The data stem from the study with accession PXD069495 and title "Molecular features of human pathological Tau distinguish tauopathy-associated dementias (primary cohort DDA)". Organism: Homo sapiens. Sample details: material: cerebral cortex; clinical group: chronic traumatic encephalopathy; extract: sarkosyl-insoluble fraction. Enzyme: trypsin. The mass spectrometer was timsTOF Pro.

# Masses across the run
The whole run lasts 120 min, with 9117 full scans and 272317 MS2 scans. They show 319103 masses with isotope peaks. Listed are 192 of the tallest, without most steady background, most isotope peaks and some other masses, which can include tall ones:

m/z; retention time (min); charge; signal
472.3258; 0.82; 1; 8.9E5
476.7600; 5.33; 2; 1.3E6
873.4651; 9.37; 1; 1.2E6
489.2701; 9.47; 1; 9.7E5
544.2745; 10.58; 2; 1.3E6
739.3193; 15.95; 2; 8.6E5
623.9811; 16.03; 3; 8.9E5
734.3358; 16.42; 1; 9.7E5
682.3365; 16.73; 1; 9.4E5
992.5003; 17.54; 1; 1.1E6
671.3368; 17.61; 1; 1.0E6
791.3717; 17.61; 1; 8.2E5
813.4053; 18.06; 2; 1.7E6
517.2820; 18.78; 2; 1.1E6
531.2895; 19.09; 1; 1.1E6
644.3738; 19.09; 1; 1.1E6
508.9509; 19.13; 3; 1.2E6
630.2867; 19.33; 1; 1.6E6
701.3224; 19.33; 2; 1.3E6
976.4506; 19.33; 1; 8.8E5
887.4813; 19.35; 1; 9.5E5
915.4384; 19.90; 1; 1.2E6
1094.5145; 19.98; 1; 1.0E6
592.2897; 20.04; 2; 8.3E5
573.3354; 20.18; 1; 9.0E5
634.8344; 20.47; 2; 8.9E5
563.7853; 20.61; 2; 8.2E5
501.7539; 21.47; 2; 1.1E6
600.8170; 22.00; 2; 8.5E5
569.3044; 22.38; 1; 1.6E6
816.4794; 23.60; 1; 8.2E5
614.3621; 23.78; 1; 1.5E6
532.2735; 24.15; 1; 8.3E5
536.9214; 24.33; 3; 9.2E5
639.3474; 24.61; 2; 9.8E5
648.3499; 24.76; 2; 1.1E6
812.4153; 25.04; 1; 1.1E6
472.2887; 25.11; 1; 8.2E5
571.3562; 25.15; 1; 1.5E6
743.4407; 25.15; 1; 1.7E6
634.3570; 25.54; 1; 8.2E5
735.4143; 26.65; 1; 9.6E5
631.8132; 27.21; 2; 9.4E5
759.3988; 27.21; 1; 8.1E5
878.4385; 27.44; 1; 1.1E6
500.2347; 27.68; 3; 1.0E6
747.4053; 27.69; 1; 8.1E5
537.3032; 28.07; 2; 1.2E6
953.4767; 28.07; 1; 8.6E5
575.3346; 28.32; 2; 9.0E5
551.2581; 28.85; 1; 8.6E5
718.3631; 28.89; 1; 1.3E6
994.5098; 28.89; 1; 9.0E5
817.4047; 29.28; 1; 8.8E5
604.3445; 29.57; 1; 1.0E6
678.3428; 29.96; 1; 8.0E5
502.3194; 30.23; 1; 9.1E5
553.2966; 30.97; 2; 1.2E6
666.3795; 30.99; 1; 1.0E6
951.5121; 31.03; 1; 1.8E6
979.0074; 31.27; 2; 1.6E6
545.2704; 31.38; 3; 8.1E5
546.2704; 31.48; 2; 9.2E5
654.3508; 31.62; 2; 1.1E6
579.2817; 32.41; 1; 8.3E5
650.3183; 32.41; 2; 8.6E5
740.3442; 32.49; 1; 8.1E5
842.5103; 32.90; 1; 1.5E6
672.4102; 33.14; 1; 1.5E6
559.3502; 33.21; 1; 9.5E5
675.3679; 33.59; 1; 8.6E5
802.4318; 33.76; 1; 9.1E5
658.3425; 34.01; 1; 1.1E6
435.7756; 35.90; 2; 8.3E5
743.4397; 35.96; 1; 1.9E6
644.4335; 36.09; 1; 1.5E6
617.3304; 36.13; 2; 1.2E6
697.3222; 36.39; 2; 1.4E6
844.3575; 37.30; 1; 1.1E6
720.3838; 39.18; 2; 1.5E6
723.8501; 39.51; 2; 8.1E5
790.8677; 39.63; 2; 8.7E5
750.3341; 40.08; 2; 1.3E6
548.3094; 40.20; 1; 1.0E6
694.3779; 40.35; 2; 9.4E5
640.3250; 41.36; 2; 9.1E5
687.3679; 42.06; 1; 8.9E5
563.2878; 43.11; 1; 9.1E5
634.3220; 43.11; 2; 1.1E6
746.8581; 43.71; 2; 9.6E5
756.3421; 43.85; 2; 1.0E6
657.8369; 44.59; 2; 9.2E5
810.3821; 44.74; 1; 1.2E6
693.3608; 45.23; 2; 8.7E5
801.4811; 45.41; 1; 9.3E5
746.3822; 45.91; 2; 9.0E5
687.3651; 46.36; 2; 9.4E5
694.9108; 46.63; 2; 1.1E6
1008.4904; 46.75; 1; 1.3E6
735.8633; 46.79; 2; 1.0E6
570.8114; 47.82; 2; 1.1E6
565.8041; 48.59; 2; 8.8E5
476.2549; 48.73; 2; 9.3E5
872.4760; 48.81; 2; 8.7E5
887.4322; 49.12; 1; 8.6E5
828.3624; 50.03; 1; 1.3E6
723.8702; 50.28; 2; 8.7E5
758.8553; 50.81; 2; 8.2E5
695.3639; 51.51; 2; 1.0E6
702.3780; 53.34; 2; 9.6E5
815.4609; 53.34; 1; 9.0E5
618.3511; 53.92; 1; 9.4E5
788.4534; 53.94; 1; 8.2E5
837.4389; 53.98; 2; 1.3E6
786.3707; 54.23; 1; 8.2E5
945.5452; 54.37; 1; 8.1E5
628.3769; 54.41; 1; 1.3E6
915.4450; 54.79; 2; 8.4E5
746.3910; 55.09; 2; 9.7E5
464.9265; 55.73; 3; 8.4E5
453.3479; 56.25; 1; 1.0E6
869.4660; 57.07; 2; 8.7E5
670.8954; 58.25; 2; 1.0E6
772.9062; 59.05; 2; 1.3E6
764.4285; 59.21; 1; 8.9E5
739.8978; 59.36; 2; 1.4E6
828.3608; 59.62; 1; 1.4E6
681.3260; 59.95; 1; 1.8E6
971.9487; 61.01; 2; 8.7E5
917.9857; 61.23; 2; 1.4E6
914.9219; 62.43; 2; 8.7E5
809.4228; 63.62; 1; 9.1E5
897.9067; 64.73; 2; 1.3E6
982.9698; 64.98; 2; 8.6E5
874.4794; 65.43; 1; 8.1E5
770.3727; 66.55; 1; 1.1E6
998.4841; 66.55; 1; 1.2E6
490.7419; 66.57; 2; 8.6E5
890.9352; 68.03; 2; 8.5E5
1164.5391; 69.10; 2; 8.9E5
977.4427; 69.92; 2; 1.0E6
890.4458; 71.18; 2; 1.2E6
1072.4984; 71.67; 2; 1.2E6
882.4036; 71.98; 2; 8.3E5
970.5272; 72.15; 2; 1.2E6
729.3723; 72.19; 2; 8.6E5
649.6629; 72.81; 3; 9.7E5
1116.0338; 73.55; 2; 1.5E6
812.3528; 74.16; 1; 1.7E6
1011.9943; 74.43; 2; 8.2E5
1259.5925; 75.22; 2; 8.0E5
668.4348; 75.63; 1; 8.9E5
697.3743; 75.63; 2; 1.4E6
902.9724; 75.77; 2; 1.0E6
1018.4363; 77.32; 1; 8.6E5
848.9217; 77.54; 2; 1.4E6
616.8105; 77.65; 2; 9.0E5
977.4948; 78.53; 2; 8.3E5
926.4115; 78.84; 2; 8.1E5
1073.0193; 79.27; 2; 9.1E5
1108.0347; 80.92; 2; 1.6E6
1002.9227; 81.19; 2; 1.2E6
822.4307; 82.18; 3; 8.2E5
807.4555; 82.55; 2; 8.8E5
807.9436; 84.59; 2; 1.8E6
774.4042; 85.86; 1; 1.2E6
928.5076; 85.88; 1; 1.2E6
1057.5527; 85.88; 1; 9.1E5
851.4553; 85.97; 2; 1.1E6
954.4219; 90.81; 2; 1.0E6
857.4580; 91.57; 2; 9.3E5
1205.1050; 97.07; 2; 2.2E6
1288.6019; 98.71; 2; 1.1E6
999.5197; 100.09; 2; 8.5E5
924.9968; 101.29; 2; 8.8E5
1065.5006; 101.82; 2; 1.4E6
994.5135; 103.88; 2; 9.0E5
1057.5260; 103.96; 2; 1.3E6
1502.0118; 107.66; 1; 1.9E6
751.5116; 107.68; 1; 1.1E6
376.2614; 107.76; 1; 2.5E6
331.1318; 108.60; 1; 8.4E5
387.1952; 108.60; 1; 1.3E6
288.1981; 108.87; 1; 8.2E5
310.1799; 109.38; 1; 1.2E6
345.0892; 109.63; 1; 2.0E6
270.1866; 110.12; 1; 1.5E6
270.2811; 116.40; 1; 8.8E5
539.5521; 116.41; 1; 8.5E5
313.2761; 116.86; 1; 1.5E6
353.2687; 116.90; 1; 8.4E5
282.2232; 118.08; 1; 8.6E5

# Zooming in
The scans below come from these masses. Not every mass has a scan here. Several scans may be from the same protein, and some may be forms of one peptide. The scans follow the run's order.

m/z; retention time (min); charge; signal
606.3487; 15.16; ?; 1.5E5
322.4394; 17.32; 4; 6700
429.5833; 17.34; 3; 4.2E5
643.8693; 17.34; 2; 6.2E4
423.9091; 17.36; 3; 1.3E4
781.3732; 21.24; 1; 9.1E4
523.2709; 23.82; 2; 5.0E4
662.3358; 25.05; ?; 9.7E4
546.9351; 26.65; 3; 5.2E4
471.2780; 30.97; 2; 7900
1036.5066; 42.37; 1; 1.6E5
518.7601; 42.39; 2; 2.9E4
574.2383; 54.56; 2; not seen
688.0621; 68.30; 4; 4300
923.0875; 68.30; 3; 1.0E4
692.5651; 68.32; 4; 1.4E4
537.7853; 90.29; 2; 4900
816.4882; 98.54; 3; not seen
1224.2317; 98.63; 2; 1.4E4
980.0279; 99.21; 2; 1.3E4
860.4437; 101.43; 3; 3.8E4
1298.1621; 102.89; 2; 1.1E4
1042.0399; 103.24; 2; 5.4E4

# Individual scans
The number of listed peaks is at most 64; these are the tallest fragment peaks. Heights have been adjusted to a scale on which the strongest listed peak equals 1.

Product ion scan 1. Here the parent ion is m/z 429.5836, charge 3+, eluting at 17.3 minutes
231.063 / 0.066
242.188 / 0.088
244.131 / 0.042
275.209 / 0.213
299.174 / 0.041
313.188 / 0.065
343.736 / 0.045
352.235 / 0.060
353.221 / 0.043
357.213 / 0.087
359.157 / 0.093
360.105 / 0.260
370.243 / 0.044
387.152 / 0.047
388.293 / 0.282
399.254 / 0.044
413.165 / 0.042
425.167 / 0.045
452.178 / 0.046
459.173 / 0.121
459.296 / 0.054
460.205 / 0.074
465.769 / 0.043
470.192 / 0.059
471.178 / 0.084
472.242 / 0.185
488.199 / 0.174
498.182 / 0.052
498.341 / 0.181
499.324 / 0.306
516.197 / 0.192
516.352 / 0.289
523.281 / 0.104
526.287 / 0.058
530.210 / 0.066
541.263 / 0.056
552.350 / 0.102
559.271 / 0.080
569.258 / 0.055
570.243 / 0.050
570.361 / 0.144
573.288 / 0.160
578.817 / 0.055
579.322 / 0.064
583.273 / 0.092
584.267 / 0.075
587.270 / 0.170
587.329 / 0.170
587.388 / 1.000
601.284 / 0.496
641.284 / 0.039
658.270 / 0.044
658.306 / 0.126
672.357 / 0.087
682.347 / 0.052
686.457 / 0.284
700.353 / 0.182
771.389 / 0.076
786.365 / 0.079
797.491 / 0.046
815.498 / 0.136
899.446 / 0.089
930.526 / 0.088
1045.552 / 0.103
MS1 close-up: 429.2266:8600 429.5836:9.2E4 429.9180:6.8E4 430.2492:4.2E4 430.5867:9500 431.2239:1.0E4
Fragment ions: 231.063 (internal DD); 242.188 (b2); 244.131 (internal KD); 275.209 (y2); 299.174 (internal VAQ); 313.188 (internal AQL); 343.736 (y6^2+); 357.213 (b3); 359.157 (internal KDD); 360.105 (internal DDE); 370.243 (internal QLK); 388.293 (y3); 459.173 (internal DDEV); 465.769 (y8^2+); 472.242 (b4); 488.199 (internal KDDE); 498.341 (y4-H2O); 499.324 (y4-NH3); 516.352 (y4); 523.281 (y9^2+); 570.361 (y5-NH3); 573.288 (a5); 578.817 (y10-NH3^2+); 579.322 (y10-NH3^2+ iso1); 583.273 (b5-H2O); 587.329 (y10^2+); 587.388 (y5); 601.284 (b5); 672.357 (a6); 682.347 (b6-H2O); 686.457 (y6); 700.353 (b6); 771.389 (b7); 797.491 (y7-H2O); 815.498 (y7); 899.446 (b8); 930.526 (y8); 1045.552 (y9)
Potential peptides:
#1 LKDDEVAQLKK	99%
Protein: L-lactate dehydrogenase B chain (LDHB, P07195)

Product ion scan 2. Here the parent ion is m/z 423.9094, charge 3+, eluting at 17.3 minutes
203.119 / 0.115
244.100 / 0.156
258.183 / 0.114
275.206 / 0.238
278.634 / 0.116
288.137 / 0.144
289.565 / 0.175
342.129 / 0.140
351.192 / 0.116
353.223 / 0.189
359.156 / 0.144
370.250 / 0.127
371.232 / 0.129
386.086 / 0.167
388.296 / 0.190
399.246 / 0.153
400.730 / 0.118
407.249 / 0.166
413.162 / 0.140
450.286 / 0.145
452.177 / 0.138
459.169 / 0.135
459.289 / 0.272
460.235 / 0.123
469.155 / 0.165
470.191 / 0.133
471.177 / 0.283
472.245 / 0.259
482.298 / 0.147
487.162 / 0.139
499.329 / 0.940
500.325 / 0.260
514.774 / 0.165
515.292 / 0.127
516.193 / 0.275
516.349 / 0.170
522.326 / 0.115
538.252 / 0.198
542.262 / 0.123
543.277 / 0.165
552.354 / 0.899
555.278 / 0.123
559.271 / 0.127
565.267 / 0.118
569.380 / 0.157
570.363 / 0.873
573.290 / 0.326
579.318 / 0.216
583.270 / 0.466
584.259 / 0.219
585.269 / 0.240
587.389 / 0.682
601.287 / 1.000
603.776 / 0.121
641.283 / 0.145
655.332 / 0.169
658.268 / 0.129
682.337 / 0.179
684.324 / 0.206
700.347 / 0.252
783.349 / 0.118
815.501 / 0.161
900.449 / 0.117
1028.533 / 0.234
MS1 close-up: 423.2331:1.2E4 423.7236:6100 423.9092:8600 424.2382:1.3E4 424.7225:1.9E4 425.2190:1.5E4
Relative to scan 1, the neutral mass is about 17.02 Da lighter. Recurring here: scan 1's b4, b5, b6, y2 and y3. Moved by the same mass, divided by the ion's charge: that scan's y4 to 499.329, y5 to 570.363, y9 to 1028.533, y9^2+ to 514.774.
Fragment ions: 258.183 (y2-NH3); 275.206 (y2); 353.223 (internal Q[Ammonia-loss]LK); 359.156 (internal KDD); 388.296 (y3); 472.245 (b4); 482.298 (y4-NH3); 499.329 (y4); 514.774 (y9^2+); 570.363 (y5); 573.290 (a5); 583.270 (b5-H2O); 584.259 (b5-NH3); 601.287 (b5); 682.337 (b6-H2O); 700.347 (b6); 1028.533 (y9)
Potential peptides:
#1 LKDDEVAQ[Ammonia-loss]LKK	65%
Protein: L-lactate dehydrogenase B chain (LDHB, P07195), if the peptide is right

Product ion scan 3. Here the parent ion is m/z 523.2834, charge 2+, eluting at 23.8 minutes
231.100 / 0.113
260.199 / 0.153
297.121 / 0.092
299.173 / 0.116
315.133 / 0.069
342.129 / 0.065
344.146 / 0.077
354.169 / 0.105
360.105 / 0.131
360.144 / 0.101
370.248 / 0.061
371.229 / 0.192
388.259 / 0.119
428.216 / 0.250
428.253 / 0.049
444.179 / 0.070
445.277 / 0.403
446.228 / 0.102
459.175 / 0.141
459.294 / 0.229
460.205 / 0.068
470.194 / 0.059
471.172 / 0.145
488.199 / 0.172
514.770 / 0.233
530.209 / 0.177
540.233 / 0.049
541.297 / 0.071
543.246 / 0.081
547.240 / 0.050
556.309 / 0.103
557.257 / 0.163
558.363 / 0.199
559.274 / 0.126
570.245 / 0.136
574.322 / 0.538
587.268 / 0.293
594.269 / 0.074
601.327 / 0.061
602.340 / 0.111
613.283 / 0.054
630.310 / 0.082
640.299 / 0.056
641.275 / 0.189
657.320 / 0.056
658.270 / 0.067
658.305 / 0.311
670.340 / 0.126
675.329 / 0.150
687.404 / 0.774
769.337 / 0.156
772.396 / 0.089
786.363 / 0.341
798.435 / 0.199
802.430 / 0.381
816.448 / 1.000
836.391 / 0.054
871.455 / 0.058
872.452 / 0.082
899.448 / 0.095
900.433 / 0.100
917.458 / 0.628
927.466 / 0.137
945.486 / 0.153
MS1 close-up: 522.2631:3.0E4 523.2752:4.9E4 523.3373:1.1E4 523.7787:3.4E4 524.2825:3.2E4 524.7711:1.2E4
Fragment ions: 260.199 (y2); 299.173 (internal VAQ); 342.129 (b3-NH3); 344.146 (internal DEV); 360.105 (internal DDE); 370.248 (y3-H2O); 371.229 (y3-NH3); 388.259 (y3); 428.216 (internal EVAQ); 459.175 (internal DDEV); 459.294 (y4); 460.205 (a4); 471.172 (b4-NH3); 488.199 (b4); 514.770 (precursor-NH3^2+); 558.363 (y5); 559.274 (a5); 570.245 (b5-NH3); 587.268 (b5); 630.310 (a6); 640.299 (b6-H2O); 641.275 (b6-NH3); 658.305 (b6); 687.404 (y6); 769.337 (b7-NH3); 786.363 (b7); 802.430 (y7); 871.455 (a8); 899.448 (b8); 900.433 (y8-NH3); 917.458 (y8)
Potential peptides:
#1 KDDEVAQLK	99%
Protein: L-lactate dehydrogenase B chain (LDHB, P07195)

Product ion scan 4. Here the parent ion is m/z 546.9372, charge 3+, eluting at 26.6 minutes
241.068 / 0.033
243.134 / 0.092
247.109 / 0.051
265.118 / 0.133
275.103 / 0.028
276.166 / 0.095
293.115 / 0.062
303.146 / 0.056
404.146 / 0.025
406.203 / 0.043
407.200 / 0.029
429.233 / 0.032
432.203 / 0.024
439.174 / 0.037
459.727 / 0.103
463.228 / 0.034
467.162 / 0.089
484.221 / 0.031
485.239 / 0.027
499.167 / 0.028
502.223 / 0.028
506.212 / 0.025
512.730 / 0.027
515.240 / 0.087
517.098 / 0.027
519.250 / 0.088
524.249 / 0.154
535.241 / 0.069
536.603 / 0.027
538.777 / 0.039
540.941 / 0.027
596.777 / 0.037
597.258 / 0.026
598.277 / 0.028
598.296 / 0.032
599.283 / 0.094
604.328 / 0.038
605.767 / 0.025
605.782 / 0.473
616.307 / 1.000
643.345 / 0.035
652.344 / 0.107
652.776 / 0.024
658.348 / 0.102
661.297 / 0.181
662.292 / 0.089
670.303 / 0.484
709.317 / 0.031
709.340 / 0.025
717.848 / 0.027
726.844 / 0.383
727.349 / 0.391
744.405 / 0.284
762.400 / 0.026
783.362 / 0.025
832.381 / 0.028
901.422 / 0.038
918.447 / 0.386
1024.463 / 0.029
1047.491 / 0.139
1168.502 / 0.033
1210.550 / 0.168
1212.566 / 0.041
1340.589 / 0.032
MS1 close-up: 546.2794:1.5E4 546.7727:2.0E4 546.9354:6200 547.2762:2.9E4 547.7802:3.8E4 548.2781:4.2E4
Fragment ions: 243.134 (internal IE); 265.118 (internal EY-CO); 275.103 (internal EY-H2O); 276.166 (y2); 293.115 (internal EY); 303.146 (internal C[Propionamide]K); 429.233 (b4); 459.727 (y7^2+); 467.162 (internal YEC[Propionamide]); 502.223 (y4-NH3); 515.240 (y8-H2O^2+); 519.250 (y4); 524.249 (y8^2+); 535.241 (internal IEYE); 596.777 (y9-H2O^2+); 598.296 (y5-H2O); 599.283 (y5-NH3); 605.782 (y9^2+); 616.307 (y5); 661.297 (y10-H2O^2+); 670.303 (y10^2+); 717.848 (y11-H2O^2+); 726.844 (y11^2+); 727.349 (y11^2+ iso1); 744.405 (y6); 901.422 (y7-NH3); 918.447 (y7); 1047.491 (y8); 1210.550 (y9)
Potential peptides:
#1 SVIEYEC[Propionamide]KPNETR	99%
Protein: CB1 cannabinoid receptor-interacting protein 1 (CNRIP1, Q96F85)

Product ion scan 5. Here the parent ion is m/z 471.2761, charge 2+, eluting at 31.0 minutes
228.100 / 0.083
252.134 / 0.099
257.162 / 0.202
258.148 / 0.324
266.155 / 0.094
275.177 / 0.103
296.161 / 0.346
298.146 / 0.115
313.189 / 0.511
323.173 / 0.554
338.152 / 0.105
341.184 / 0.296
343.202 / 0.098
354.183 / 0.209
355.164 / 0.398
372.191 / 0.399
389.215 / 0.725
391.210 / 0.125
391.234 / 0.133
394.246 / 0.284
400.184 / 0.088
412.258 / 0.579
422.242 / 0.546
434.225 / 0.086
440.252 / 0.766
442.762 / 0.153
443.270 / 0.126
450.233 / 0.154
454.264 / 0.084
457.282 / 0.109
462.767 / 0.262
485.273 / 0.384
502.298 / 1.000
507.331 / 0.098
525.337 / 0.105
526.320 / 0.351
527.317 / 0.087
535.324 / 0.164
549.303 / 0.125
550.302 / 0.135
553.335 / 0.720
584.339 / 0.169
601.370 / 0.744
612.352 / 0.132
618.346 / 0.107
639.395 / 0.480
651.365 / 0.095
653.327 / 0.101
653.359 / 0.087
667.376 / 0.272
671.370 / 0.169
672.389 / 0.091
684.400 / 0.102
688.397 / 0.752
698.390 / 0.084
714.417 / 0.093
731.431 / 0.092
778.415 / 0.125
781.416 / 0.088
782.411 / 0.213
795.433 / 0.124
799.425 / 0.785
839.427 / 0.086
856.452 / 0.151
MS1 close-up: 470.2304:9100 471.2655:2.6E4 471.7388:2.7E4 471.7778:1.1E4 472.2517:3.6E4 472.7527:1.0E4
Fragment ions: 257.162 (y2-H2O); 258.148 (y2-NH3); 275.177 (y2); 313.189 (a4); 323.173 (b4-H2O); 341.184 (b4); 372.191 (y3-NH3); 389.215 (y3); 412.258 (a5); 422.242 (b5-H2O); 440.252 (b5); 442.762 (y8^2+); 462.767 (precursor-NH3^2+); 485.273 (y4-NH3); 502.298 (y4); 525.337 (a6); 535.324 (b6-H2O); 553.335 (b6); 584.339 (y5-NH3); 601.370 (y5); 667.376 (b7); 671.370 (y6-NH3); 688.397 (y6); 778.415 (b8-NH3); 795.433 (b8)
Potential peptides:
#1 GLT[Dehydrated]SVINQK	85%
Protein: L-lactate dehydrogenase B chain (LDHB, P07195)

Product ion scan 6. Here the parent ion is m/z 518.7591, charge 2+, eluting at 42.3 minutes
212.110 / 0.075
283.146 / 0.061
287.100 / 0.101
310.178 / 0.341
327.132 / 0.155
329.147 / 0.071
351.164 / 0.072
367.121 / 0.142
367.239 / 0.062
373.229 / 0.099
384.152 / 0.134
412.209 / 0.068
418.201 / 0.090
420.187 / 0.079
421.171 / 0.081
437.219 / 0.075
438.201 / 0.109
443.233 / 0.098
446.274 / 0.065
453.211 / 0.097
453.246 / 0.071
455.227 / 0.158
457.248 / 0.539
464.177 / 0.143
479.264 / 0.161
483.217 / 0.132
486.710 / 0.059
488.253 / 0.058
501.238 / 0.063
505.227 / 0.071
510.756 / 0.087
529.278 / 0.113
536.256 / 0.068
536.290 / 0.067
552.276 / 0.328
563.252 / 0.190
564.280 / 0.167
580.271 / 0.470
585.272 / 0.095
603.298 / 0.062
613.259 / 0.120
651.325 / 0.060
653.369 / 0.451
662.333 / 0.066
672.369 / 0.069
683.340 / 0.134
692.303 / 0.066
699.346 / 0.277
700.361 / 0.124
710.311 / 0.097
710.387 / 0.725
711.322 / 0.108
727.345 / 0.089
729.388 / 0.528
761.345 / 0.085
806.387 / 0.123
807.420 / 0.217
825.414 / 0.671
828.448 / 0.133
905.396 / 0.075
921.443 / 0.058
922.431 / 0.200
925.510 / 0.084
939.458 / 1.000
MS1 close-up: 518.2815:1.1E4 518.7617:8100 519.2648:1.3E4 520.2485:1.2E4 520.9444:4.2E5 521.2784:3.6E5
Fragment ions: 287.100 (internal NDG); 310.178 (y2); 327.132 (b3); 367.121 (b4-NH3); 384.152 (b4); 457.248 (y3); 464.177 (b5-NH3); 552.276 (a6); 563.252 (b6-NH3); 580.271 (b6); 653.369 (y5); 699.346 (a7); 710.311 (b7-NH3); 710.387 (y6); 727.345 (b7); 825.414 (y7); 921.443 (y8-H2O); 922.431 (y8-NH3); 939.458 (y8)
Potential peptides:
#1 PNDGPVFYK	99%
Protein: CB1 cannabinoid receptor-interacting protein 1 (CNRIP1, Q96F85)

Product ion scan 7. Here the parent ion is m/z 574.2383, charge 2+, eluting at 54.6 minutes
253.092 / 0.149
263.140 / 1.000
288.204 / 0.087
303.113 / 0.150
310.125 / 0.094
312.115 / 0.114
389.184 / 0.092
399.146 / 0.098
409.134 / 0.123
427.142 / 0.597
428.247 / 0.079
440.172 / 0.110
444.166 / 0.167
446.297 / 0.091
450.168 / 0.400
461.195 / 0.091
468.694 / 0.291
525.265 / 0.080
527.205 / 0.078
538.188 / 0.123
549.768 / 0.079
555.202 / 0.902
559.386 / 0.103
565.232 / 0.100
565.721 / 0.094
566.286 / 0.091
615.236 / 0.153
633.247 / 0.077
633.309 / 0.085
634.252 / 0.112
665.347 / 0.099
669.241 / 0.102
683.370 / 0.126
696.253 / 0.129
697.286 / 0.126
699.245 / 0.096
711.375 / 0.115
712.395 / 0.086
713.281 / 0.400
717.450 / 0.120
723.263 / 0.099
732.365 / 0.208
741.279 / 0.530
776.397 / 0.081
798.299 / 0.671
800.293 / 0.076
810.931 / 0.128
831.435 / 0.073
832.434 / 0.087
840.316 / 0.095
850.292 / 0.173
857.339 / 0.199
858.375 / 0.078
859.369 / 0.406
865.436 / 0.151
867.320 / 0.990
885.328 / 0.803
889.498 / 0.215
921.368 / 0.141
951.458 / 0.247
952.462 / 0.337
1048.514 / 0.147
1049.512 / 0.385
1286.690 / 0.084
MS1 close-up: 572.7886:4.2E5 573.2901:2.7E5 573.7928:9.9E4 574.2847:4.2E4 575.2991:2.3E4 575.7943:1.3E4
Fragment ions: 253.092 (b2); 263.140 (y2); 303.113 (internal C[Propionamide]Q); 312.115 (internal HC[Propionamide]); 389.184 (y4-H2O); 399.146 (a3); 409.134 (b3-H2O); 427.142 (b3); 440.172 (internal HC[Propionamide]Q); 527.205 (a4); 555.202 (b4); 565.232 (precursor-H2O^2+); 565.721 (precursor-NH3^2+); 713.281 (a5); 723.263 (b5-H2O); 741.279 (b5); 798.299 (b6); 857.339 (a7); 867.320 (b7-H2O); 885.328 (b7)
Potential peptides:
#1 DHC[Propionamide]QWGSPF	99%
Protein: CB1 cannabinoid receptor-interacting protein 1 (CNRIP1, Q96F85)

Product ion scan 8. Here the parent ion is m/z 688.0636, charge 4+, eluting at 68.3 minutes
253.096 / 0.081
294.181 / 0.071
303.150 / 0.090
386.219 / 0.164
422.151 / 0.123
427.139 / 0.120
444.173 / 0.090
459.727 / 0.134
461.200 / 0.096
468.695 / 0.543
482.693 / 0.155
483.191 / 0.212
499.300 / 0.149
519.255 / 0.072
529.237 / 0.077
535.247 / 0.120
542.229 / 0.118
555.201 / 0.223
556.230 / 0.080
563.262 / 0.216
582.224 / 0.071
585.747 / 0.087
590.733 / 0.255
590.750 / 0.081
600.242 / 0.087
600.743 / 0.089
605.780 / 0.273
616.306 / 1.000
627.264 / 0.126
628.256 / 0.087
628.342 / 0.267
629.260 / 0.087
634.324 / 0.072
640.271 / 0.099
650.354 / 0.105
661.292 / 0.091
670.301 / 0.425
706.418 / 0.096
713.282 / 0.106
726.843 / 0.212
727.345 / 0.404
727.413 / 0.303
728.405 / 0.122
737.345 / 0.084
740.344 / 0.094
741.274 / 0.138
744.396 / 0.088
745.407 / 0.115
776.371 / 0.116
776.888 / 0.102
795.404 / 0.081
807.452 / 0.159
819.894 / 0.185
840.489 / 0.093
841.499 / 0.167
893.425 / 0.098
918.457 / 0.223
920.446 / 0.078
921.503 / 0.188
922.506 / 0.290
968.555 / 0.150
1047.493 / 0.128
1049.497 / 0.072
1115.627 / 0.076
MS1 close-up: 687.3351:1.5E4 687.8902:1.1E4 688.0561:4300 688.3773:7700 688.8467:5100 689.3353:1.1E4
Relative to scan 4, the neutral mass is about 1110.44 Da heavier. Shared peaks include that scan's y5, y6, y7, y7^2+, y8, y9^2+, y10^2+ and y11^2+.
Fragment ions: 253.096 (b2); 303.150 (internal C[Propionamide]K); 427.139 (b3); 459.727 (y7^2+); 482.693 (b8^2+); 519.255 (y4); 555.201 (b4); 556.230 (b9^2+); 590.733 (b10-H2O^2+); 605.780 (y9^2+); 616.306 (y5); 640.271 (b11-H2O^2+); 661.292 (y10-H2O^2+); 670.301 (y10^2+); 713.282 (a5); 726.843 (y11^2+); 741.274 (b5); 744.396 (y6); 776.371 (y12^2+); 819.894 (y13^2+); 893.425 (y14^2+); 918.457 (y7); 1047.493 (y8)
Potential peptides:
#1 DHC[Propionamide]QWGS[Dehydrated]PFSVIEYEC[Propionamide]KPNETR	85%
Protein: CB1 cannabinoid receptor-interacting protein 1 (CNRIP1, Q96F85)

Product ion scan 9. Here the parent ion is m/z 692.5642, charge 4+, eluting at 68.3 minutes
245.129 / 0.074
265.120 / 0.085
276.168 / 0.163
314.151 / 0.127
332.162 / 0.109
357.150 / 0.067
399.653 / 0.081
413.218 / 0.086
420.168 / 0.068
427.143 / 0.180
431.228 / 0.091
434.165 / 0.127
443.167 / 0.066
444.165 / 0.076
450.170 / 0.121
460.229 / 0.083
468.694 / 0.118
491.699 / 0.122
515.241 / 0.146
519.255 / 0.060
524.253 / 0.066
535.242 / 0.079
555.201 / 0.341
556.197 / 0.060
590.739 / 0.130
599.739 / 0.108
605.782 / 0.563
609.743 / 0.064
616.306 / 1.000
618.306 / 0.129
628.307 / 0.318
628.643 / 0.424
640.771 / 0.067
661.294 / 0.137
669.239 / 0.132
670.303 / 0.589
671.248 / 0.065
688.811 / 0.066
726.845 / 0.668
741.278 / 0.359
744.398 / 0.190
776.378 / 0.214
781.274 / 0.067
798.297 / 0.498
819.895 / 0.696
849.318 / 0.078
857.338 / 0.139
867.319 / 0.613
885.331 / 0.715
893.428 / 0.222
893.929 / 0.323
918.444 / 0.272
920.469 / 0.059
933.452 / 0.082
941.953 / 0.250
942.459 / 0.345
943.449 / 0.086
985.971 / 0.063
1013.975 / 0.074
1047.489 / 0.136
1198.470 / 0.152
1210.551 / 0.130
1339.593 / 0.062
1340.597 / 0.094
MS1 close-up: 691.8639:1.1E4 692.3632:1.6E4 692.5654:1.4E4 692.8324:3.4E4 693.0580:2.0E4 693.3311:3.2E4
Against scan 8, this peptide measures about 18.00 Da heavier. Shared peaks include scan 8's y7, y8, y9^2+, y10^2+, y11^2+, y12^2+, y13^2+ and y14^2+. Shifted by that mass, divided by the ion's charge: that scan's b8^2+ to 491.699.
Fragment ions: 245.129 (internal PF); 276.168 (y2); 314.151 (internal SPF-H2O); 332.162 (internal SPF); 399.653 (b6^2+); 427.143 (b3); 431.228 (internal PFSV); 434.165 (b7-H2O^2+); 443.167 (b7^2+); 491.699 (b8^2+); 515.241 (y8-H2O^2+); 519.255 (y4); 524.253 (y8^2+); 535.242 (internal IEYE); 555.201 (b4); 599.739 (b10-H2O^2+); 605.782 (y9^2+); 616.306 (y5); 628.307 (y15^3+); 628.643 (y15^3+ iso1); 661.294 (y10-H2O^2+); 670.303 (y10^2+); 726.845 (y11^2+); 741.278 (b5); 744.398 (y6); 776.378 (y12^2+); 781.274 (b6-NH3); 798.297 (b6); 819.895 (y13^2+); 857.338 (a7); 867.319 (b7-H2O); 885.331 (b7); 893.428 (y14^2+); 893.929 (y14^2+ iso1); 918.444 (y7); 933.452 (y15-NH3^2+); 941.953 (y15^2+); 942.459 (y15^2+ iso1); 1013.975 (y17^2+); 1047.489 (y8); 1198.470 (b10-H2O); 1210.551 (y9); 1339.593 (y10); 1340.597 (y10 iso1)
Potential peptides:
#1 DHC[Propionamide]QWGSPFSVIEYEC[Propionamide]KPNETR	99%
Protein: CB1 cannabinoid receptor-interacting protein 1 (CNRIP1, Q96F85)

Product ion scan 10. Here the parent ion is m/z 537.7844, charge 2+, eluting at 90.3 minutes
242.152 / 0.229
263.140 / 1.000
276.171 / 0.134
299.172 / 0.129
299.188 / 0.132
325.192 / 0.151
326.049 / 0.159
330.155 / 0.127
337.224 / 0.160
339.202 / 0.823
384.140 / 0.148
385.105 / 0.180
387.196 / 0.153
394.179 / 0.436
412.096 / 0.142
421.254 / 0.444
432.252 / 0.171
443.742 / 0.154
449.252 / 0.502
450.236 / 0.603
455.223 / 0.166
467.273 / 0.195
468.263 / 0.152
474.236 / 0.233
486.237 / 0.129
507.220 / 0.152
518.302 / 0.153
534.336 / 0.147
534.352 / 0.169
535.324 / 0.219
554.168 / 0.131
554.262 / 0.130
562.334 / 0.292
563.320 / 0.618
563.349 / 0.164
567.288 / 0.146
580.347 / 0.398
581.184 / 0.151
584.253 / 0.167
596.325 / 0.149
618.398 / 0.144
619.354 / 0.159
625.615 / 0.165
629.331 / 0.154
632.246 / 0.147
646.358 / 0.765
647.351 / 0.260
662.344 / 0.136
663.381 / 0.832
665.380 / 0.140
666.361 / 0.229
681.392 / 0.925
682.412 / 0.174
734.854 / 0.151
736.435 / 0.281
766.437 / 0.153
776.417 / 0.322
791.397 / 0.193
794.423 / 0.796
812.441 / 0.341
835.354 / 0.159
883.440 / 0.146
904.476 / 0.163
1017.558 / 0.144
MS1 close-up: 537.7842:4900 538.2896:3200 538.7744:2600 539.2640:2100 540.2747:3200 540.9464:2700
Fragment ions: 242.152 (internal IQ); 263.140 (y2); 339.202 (b3); 394.179 (y3); 449.252 (b4-H2O); 450.236 (b4-NH3); 474.236 (internal QITM); 562.334 (b5-H2O); 563.320 (b5-NH3); 580.347 (b5); 663.381 (b6-H2O); 681.392 (b6); 794.423 (b7-H2O); 812.441 (b7)
Potential peptides:
#1 QPIQITMPF	95%
Protein: CB1 cannabinoid receptor-interacting protein 1 (CNRIP1, Q96F85)

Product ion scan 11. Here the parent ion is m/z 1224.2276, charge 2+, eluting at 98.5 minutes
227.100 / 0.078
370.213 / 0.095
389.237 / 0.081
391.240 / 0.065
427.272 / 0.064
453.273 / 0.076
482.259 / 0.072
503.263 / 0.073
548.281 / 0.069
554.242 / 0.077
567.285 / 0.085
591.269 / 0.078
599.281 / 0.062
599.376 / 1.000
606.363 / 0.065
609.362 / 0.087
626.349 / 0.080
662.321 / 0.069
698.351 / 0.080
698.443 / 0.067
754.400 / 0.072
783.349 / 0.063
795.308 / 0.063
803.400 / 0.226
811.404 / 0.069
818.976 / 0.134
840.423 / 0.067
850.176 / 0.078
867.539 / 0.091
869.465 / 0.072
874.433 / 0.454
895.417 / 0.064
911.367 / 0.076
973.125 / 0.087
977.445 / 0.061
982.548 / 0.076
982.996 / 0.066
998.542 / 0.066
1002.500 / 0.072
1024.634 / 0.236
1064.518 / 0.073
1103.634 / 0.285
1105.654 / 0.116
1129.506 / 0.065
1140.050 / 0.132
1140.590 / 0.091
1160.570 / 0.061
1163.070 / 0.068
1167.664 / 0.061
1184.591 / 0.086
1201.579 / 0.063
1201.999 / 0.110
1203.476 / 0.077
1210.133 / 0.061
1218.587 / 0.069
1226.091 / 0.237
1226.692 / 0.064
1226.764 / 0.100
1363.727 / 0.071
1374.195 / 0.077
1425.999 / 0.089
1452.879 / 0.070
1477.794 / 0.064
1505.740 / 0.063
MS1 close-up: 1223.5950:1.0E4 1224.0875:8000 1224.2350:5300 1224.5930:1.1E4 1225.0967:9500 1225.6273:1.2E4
Fragment ions: 389.237 (y3); 453.273 (internal PLEL); 599.376 (y5); 626.349 (internal PSTLQV); 698.443 (y6); 818.976 (b16^2+); 867.539 (b8); 1024.634 (y10); 1103.634 (y21^2+); 1167.664 (y22^2+)
Potential peptides:
#1 IKPSTLQVENISIGGVLVPLELK	90%
Protein: CB1 cannabinoid receptor-interacting protein 1 (CNRIP1, Q96F85)

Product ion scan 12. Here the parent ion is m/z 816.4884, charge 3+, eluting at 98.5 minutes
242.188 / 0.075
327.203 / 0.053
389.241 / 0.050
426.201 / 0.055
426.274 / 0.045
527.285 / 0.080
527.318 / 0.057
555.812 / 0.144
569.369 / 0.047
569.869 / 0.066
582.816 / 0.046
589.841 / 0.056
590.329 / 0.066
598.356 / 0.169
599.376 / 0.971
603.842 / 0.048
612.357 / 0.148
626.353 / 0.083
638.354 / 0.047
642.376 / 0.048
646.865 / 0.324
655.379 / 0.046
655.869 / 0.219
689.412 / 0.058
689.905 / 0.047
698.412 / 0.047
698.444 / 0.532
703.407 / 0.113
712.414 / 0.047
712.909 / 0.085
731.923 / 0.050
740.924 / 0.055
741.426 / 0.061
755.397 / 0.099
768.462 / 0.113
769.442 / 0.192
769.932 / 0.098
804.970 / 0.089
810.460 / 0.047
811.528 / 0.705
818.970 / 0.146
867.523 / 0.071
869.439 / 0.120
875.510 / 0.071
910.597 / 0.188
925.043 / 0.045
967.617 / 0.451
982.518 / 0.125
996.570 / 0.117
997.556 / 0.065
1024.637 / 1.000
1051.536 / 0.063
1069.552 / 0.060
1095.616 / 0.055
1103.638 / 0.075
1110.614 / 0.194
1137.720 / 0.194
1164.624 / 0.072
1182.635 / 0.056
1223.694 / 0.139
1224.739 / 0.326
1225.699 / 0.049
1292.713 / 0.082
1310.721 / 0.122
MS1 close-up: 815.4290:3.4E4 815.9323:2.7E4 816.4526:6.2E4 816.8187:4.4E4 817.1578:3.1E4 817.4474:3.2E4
The same neutral mass as scan 11, in a different charge state and at about the same time. Recurring here: that scan's b8, b16^2+, y3, y5, y6, y10 and y21^2+.
Fragment ions: 242.188 (b2); 327.203 (internal IGGV); 389.241 (y3); 426.274 (b4); 527.285 (internal PSTLQ); 527.318 (b5); 555.812 (b10^2+); 569.369 (y11^2+); 569.869 (y11^2+ iso1); 599.376 (y5); 603.842 (b11-NH3^2+); 612.357 (b11^2+); 626.353 (internal PSTLQV); 646.865 (b12-H2O^2+); 655.869 (b12^2+); 698.444 (y6); 703.407 (b13-H2O^2+); 712.414 (b13^2+); 731.923 (b14-H2O^2+); 740.924 (b14^2+); 741.426 (b14^2+ iso1); 768.462 (b7); 769.442 (b15^2+); 810.460 (b16-NH3^2+); 811.528 (y7); 818.970 (b16^2+); 867.523 (b8); 875.510 (b17^2+); 910.597 (y8); 925.043 (b18^2+); 967.617 (y9); 996.570 (b9); 1024.637 (y10); 1103.638 (y21^2+); 1110.614 (b10); 1137.720 (y11); 1223.694 (b11); 1224.739 (y12); 1292.713 (b12-H2O); 1310.721 (b12)
Potential peptides:
#1 IKPSTLQVENISIGGVLVPLELK	98%
Protein: CB1 cannabinoid receptor-interacting protein 1 (CNRIP1, Q96F85)

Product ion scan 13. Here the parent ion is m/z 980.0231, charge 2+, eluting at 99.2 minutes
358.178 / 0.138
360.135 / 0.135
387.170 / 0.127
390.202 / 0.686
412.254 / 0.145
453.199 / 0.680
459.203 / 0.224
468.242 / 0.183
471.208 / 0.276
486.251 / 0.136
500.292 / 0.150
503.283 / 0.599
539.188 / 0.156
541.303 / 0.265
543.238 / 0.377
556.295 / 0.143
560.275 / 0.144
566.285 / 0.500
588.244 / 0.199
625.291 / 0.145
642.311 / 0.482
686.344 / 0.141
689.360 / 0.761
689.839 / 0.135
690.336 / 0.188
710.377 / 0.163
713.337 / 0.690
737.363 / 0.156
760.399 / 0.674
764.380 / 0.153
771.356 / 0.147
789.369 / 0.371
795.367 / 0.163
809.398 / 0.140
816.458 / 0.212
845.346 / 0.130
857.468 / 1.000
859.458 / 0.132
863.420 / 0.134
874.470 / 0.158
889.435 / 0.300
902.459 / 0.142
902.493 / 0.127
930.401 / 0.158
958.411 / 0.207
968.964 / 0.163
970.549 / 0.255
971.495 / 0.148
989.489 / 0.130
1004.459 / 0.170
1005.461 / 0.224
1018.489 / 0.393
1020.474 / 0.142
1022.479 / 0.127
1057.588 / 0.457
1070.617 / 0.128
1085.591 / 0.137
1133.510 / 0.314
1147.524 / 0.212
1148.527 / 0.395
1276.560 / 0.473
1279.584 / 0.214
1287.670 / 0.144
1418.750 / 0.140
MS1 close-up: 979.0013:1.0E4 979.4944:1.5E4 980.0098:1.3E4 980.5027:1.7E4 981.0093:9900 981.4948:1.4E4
Fragment ions: 412.254 (internal ILNA); 543.238 (b5); 625.291 (b6-NH3); 642.311 (b6); 760.399 (y6); 771.356 (b7-H2O); 789.369 (b7); 857.468 (y7); 874.470 (a8); 902.459 (b8); 970.549 (y8); 971.495 (precursor-NH3^2+); 989.489 (b9); 1057.588 (y9)
Potential peptides:
#1 GIENEVFLSLPC[Propionamide]ILNAR	90%
Protein: L-lactate dehydrogenase B chain (LDHB, P07195)

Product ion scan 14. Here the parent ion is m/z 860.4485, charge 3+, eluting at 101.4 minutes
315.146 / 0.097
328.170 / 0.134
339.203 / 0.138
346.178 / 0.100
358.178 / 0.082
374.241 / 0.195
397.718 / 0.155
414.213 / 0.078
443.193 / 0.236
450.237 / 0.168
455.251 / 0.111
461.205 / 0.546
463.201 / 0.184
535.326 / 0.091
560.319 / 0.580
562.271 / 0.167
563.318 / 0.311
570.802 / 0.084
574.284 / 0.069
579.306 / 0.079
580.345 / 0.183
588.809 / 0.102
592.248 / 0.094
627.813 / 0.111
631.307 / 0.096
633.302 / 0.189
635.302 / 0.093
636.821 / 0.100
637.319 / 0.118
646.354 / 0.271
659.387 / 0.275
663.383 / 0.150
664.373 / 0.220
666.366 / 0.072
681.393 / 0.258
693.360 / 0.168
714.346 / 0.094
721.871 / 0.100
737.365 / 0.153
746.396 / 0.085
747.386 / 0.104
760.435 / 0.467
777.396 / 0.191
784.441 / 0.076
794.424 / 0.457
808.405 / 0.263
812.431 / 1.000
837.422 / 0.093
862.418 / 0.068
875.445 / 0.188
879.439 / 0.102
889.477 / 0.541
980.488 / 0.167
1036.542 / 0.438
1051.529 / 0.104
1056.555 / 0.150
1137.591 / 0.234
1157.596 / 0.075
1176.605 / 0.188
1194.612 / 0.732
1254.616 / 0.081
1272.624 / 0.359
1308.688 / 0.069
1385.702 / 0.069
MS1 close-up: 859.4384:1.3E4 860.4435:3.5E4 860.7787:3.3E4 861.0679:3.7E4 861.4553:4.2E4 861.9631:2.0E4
Compared with scan 10, the neutral mass is about 1504.77 Da heavier. Shared peaks include scan 10's b3, b5, b6 and b7.
Fragment ions: 315.146 (internal WQ); 328.170 (internal ITM-H2O); 339.203 (b3); 346.178 (internal ITM); 374.241 (y3); 414.213 (internal VWQ); 450.237 (b4-NH3); 461.205 (internal PFTD); 560.319 (y4); 563.318 (b5-NH3); 574.284 (internal PFTDI); 580.345 (b5); 588.809 (y10-H2O^2+); 631.307 (internal PFTDIG); 659.387 (y5); 663.383 (b6-H2O); 664.373 (b6-NH3); 681.393 (b6); 760.435 (y6); 784.441 (a7); 794.424 (b7-H2O); 812.431 (b7); 875.445 (y15-H2O^2+); 889.477 (y7); 1036.542 (y8); 1056.555 (b9); 1137.591 (y9); 1157.596 (b10); 1176.605 (y10-H2O); 1194.612 (y10); 1254.616 (b11-H2O); 1272.624 (b11); 1385.702 (b12)
Potential peptides:
#1 QPIQITMPFTDIGTFETVWQVK	98%
Protein: CB1 cannabinoid receptor-interacting protein 1 (CNRIP1, Q96F85)

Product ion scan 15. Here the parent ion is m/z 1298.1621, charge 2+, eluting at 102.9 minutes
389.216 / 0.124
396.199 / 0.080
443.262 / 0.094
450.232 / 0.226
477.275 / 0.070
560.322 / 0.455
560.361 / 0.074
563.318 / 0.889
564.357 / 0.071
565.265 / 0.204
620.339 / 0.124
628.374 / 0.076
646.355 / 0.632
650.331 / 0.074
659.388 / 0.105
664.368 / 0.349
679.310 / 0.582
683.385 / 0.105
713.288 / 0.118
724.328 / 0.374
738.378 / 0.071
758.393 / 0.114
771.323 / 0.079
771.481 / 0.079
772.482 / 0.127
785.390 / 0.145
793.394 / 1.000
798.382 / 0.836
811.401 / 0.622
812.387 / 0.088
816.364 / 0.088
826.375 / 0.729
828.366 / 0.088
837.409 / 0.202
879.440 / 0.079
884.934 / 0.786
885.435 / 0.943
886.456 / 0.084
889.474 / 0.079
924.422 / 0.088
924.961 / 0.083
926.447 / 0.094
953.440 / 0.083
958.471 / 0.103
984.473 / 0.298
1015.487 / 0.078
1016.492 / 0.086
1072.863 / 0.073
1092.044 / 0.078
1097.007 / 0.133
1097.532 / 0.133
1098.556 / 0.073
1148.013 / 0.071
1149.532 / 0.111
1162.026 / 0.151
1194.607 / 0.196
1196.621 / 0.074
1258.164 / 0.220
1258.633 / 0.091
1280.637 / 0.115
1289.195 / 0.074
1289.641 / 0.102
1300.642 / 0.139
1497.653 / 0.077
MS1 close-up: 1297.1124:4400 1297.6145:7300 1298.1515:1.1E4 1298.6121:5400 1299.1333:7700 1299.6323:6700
Relative to scan 14, this peptide measures about 15.99 Da heavier. Recurring here: that scan's y4, y5, y7 and y10.
Fragment ions: 450.232 (b4-NH3); 560.322 (y4); 563.318 (b5-NH3); 659.388 (y5); 664.368 (b6-NH3); 811.401 (b7-NH3); 889.474 (y7); 1194.607 (y10); 1289.641 (precursor-NH3^2+)
Potential peptides:
#1 QPIQITM[Oxidation]PFTDIGTFETVWQVK	60%
Protein: CB1 cannabinoid receptor-interacting protein 1 (CNRIP1, Q96F85), if the peptide is right

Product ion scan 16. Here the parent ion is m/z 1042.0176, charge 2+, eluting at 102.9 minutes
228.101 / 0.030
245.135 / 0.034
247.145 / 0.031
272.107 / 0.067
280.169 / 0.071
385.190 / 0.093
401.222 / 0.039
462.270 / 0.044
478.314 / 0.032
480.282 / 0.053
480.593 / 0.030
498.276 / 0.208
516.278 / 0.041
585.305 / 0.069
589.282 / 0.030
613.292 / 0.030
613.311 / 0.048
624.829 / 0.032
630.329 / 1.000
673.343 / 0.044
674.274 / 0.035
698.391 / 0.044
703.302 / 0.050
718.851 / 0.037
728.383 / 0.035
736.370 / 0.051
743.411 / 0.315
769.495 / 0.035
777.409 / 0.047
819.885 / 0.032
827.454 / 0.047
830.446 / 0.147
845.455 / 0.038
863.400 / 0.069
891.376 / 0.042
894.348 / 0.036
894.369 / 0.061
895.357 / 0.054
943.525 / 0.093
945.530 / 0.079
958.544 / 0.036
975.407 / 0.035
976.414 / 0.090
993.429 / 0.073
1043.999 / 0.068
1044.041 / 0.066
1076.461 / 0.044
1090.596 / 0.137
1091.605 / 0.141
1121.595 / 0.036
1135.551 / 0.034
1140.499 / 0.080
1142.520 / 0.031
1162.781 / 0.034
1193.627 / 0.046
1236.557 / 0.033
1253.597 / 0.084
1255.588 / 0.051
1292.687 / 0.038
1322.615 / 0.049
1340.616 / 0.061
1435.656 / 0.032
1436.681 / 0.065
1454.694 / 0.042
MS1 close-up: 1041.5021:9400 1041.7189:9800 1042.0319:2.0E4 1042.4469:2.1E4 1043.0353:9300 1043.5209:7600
Fragment ions: 247.145 (internal VF); 272.107 (internal PC[Propionamide]); 385.190 (internal LPC[Propionamide]); 401.222 (internal C[Propionamide]IL); 498.276 (internal LPC[Propionamide]I); 613.311 (y5-NH3); 630.329 (y5); 743.411 (y6); 830.446 (y7); 894.369 (b8); 943.525 (y8); 975.407 (b9-H2O); 976.414 (b9-NH3); 993.429 (b9); 1090.596 (y9); 1091.605 (y9 iso1); 1140.499 (b10); 1236.557 (b11-NH3); 1253.597 (b11); 1322.615 (b12-H2O); 1340.616 (b12); 1436.681 (b13-NH3)
Potential peptides:
#1 GMYGIENEVFLSLPC[Propionamide]ILN	90%
Protein: L-lactate dehydrogenase B chain (LDHB, P07195)

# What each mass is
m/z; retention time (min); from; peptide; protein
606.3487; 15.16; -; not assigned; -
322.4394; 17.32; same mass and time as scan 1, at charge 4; LKDDEVAQLKK; LDHB
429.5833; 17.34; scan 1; LKDDEVAQLKK; LDHB
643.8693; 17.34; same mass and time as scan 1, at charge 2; LKDDEVAQLKK; LDHB
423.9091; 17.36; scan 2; LKDDEVAQ[Ammonia-loss]LKK (uncertain); LDHB, if the peptide is right
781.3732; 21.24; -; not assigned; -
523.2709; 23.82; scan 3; KDDEVAQLK; LDHB
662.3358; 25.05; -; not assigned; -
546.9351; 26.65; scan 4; SVIEYEC[Propionamide]KPNETR; CNRIP1
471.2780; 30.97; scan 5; GLT[Dehydrated]SVINQK; LDHB
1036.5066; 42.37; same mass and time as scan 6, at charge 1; PNDGPVFYK; CNRIP1
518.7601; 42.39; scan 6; PNDGPVFYK; CNRIP1
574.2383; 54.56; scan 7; DHC[Propionamide]QWGSPF; CNRIP1
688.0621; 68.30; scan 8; DHC[Propionamide]QWGS[Dehydrated]PFSVIEYEC[Propionamide]KPNETR; CNRIP1
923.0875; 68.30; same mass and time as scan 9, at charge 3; DHC[Propionamide]QWGSPFSVIEYEC[Propionamide]KPNETR; CNRIP1
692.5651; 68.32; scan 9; DHC[Propionamide]QWGSPFSVIEYEC[Propionamide]KPNETR; CNRIP1
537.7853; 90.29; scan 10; QPIQITMPF; CNRIP1
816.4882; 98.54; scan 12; IKPSTLQVENISIGGVLVPLELK; CNRIP1
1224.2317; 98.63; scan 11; IKPSTLQVENISIGGVLVPLELK; CNRIP1
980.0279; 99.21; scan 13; GIENEVFLSLPC[Propionamide]ILNAR; LDHB
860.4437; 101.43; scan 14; QPIQITMPFTDIGTFETVWQVK; CNRIP1
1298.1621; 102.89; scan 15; QPIQITM[Oxidation]PFTDIGTFETVWQVK (uncertain); CNRIP1, if the peptide is right
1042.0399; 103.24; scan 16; GMYGIENEVFLSLPC[Propionamide]ILN; LDHB

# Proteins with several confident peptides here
- Scans 1, 3, 5, 13 and 16: 5 peptides of L-lactate dehydrogenase B chain (LDHB, P07195). These scans cover residues 280-319 of its 334 residues. Scan 2 may belong here too.
- Scans 4, 6, 7, 8, 9, 10, 11, 12 and 14: 7 peptides of CB1 cannabinoid receptor-interacting protein 1 (CNRIP1, Q96F85). These scans cover residues 18-26, 52-74, 103-124 and 132-153 of its 164 residues. Scan 15 may belong here too.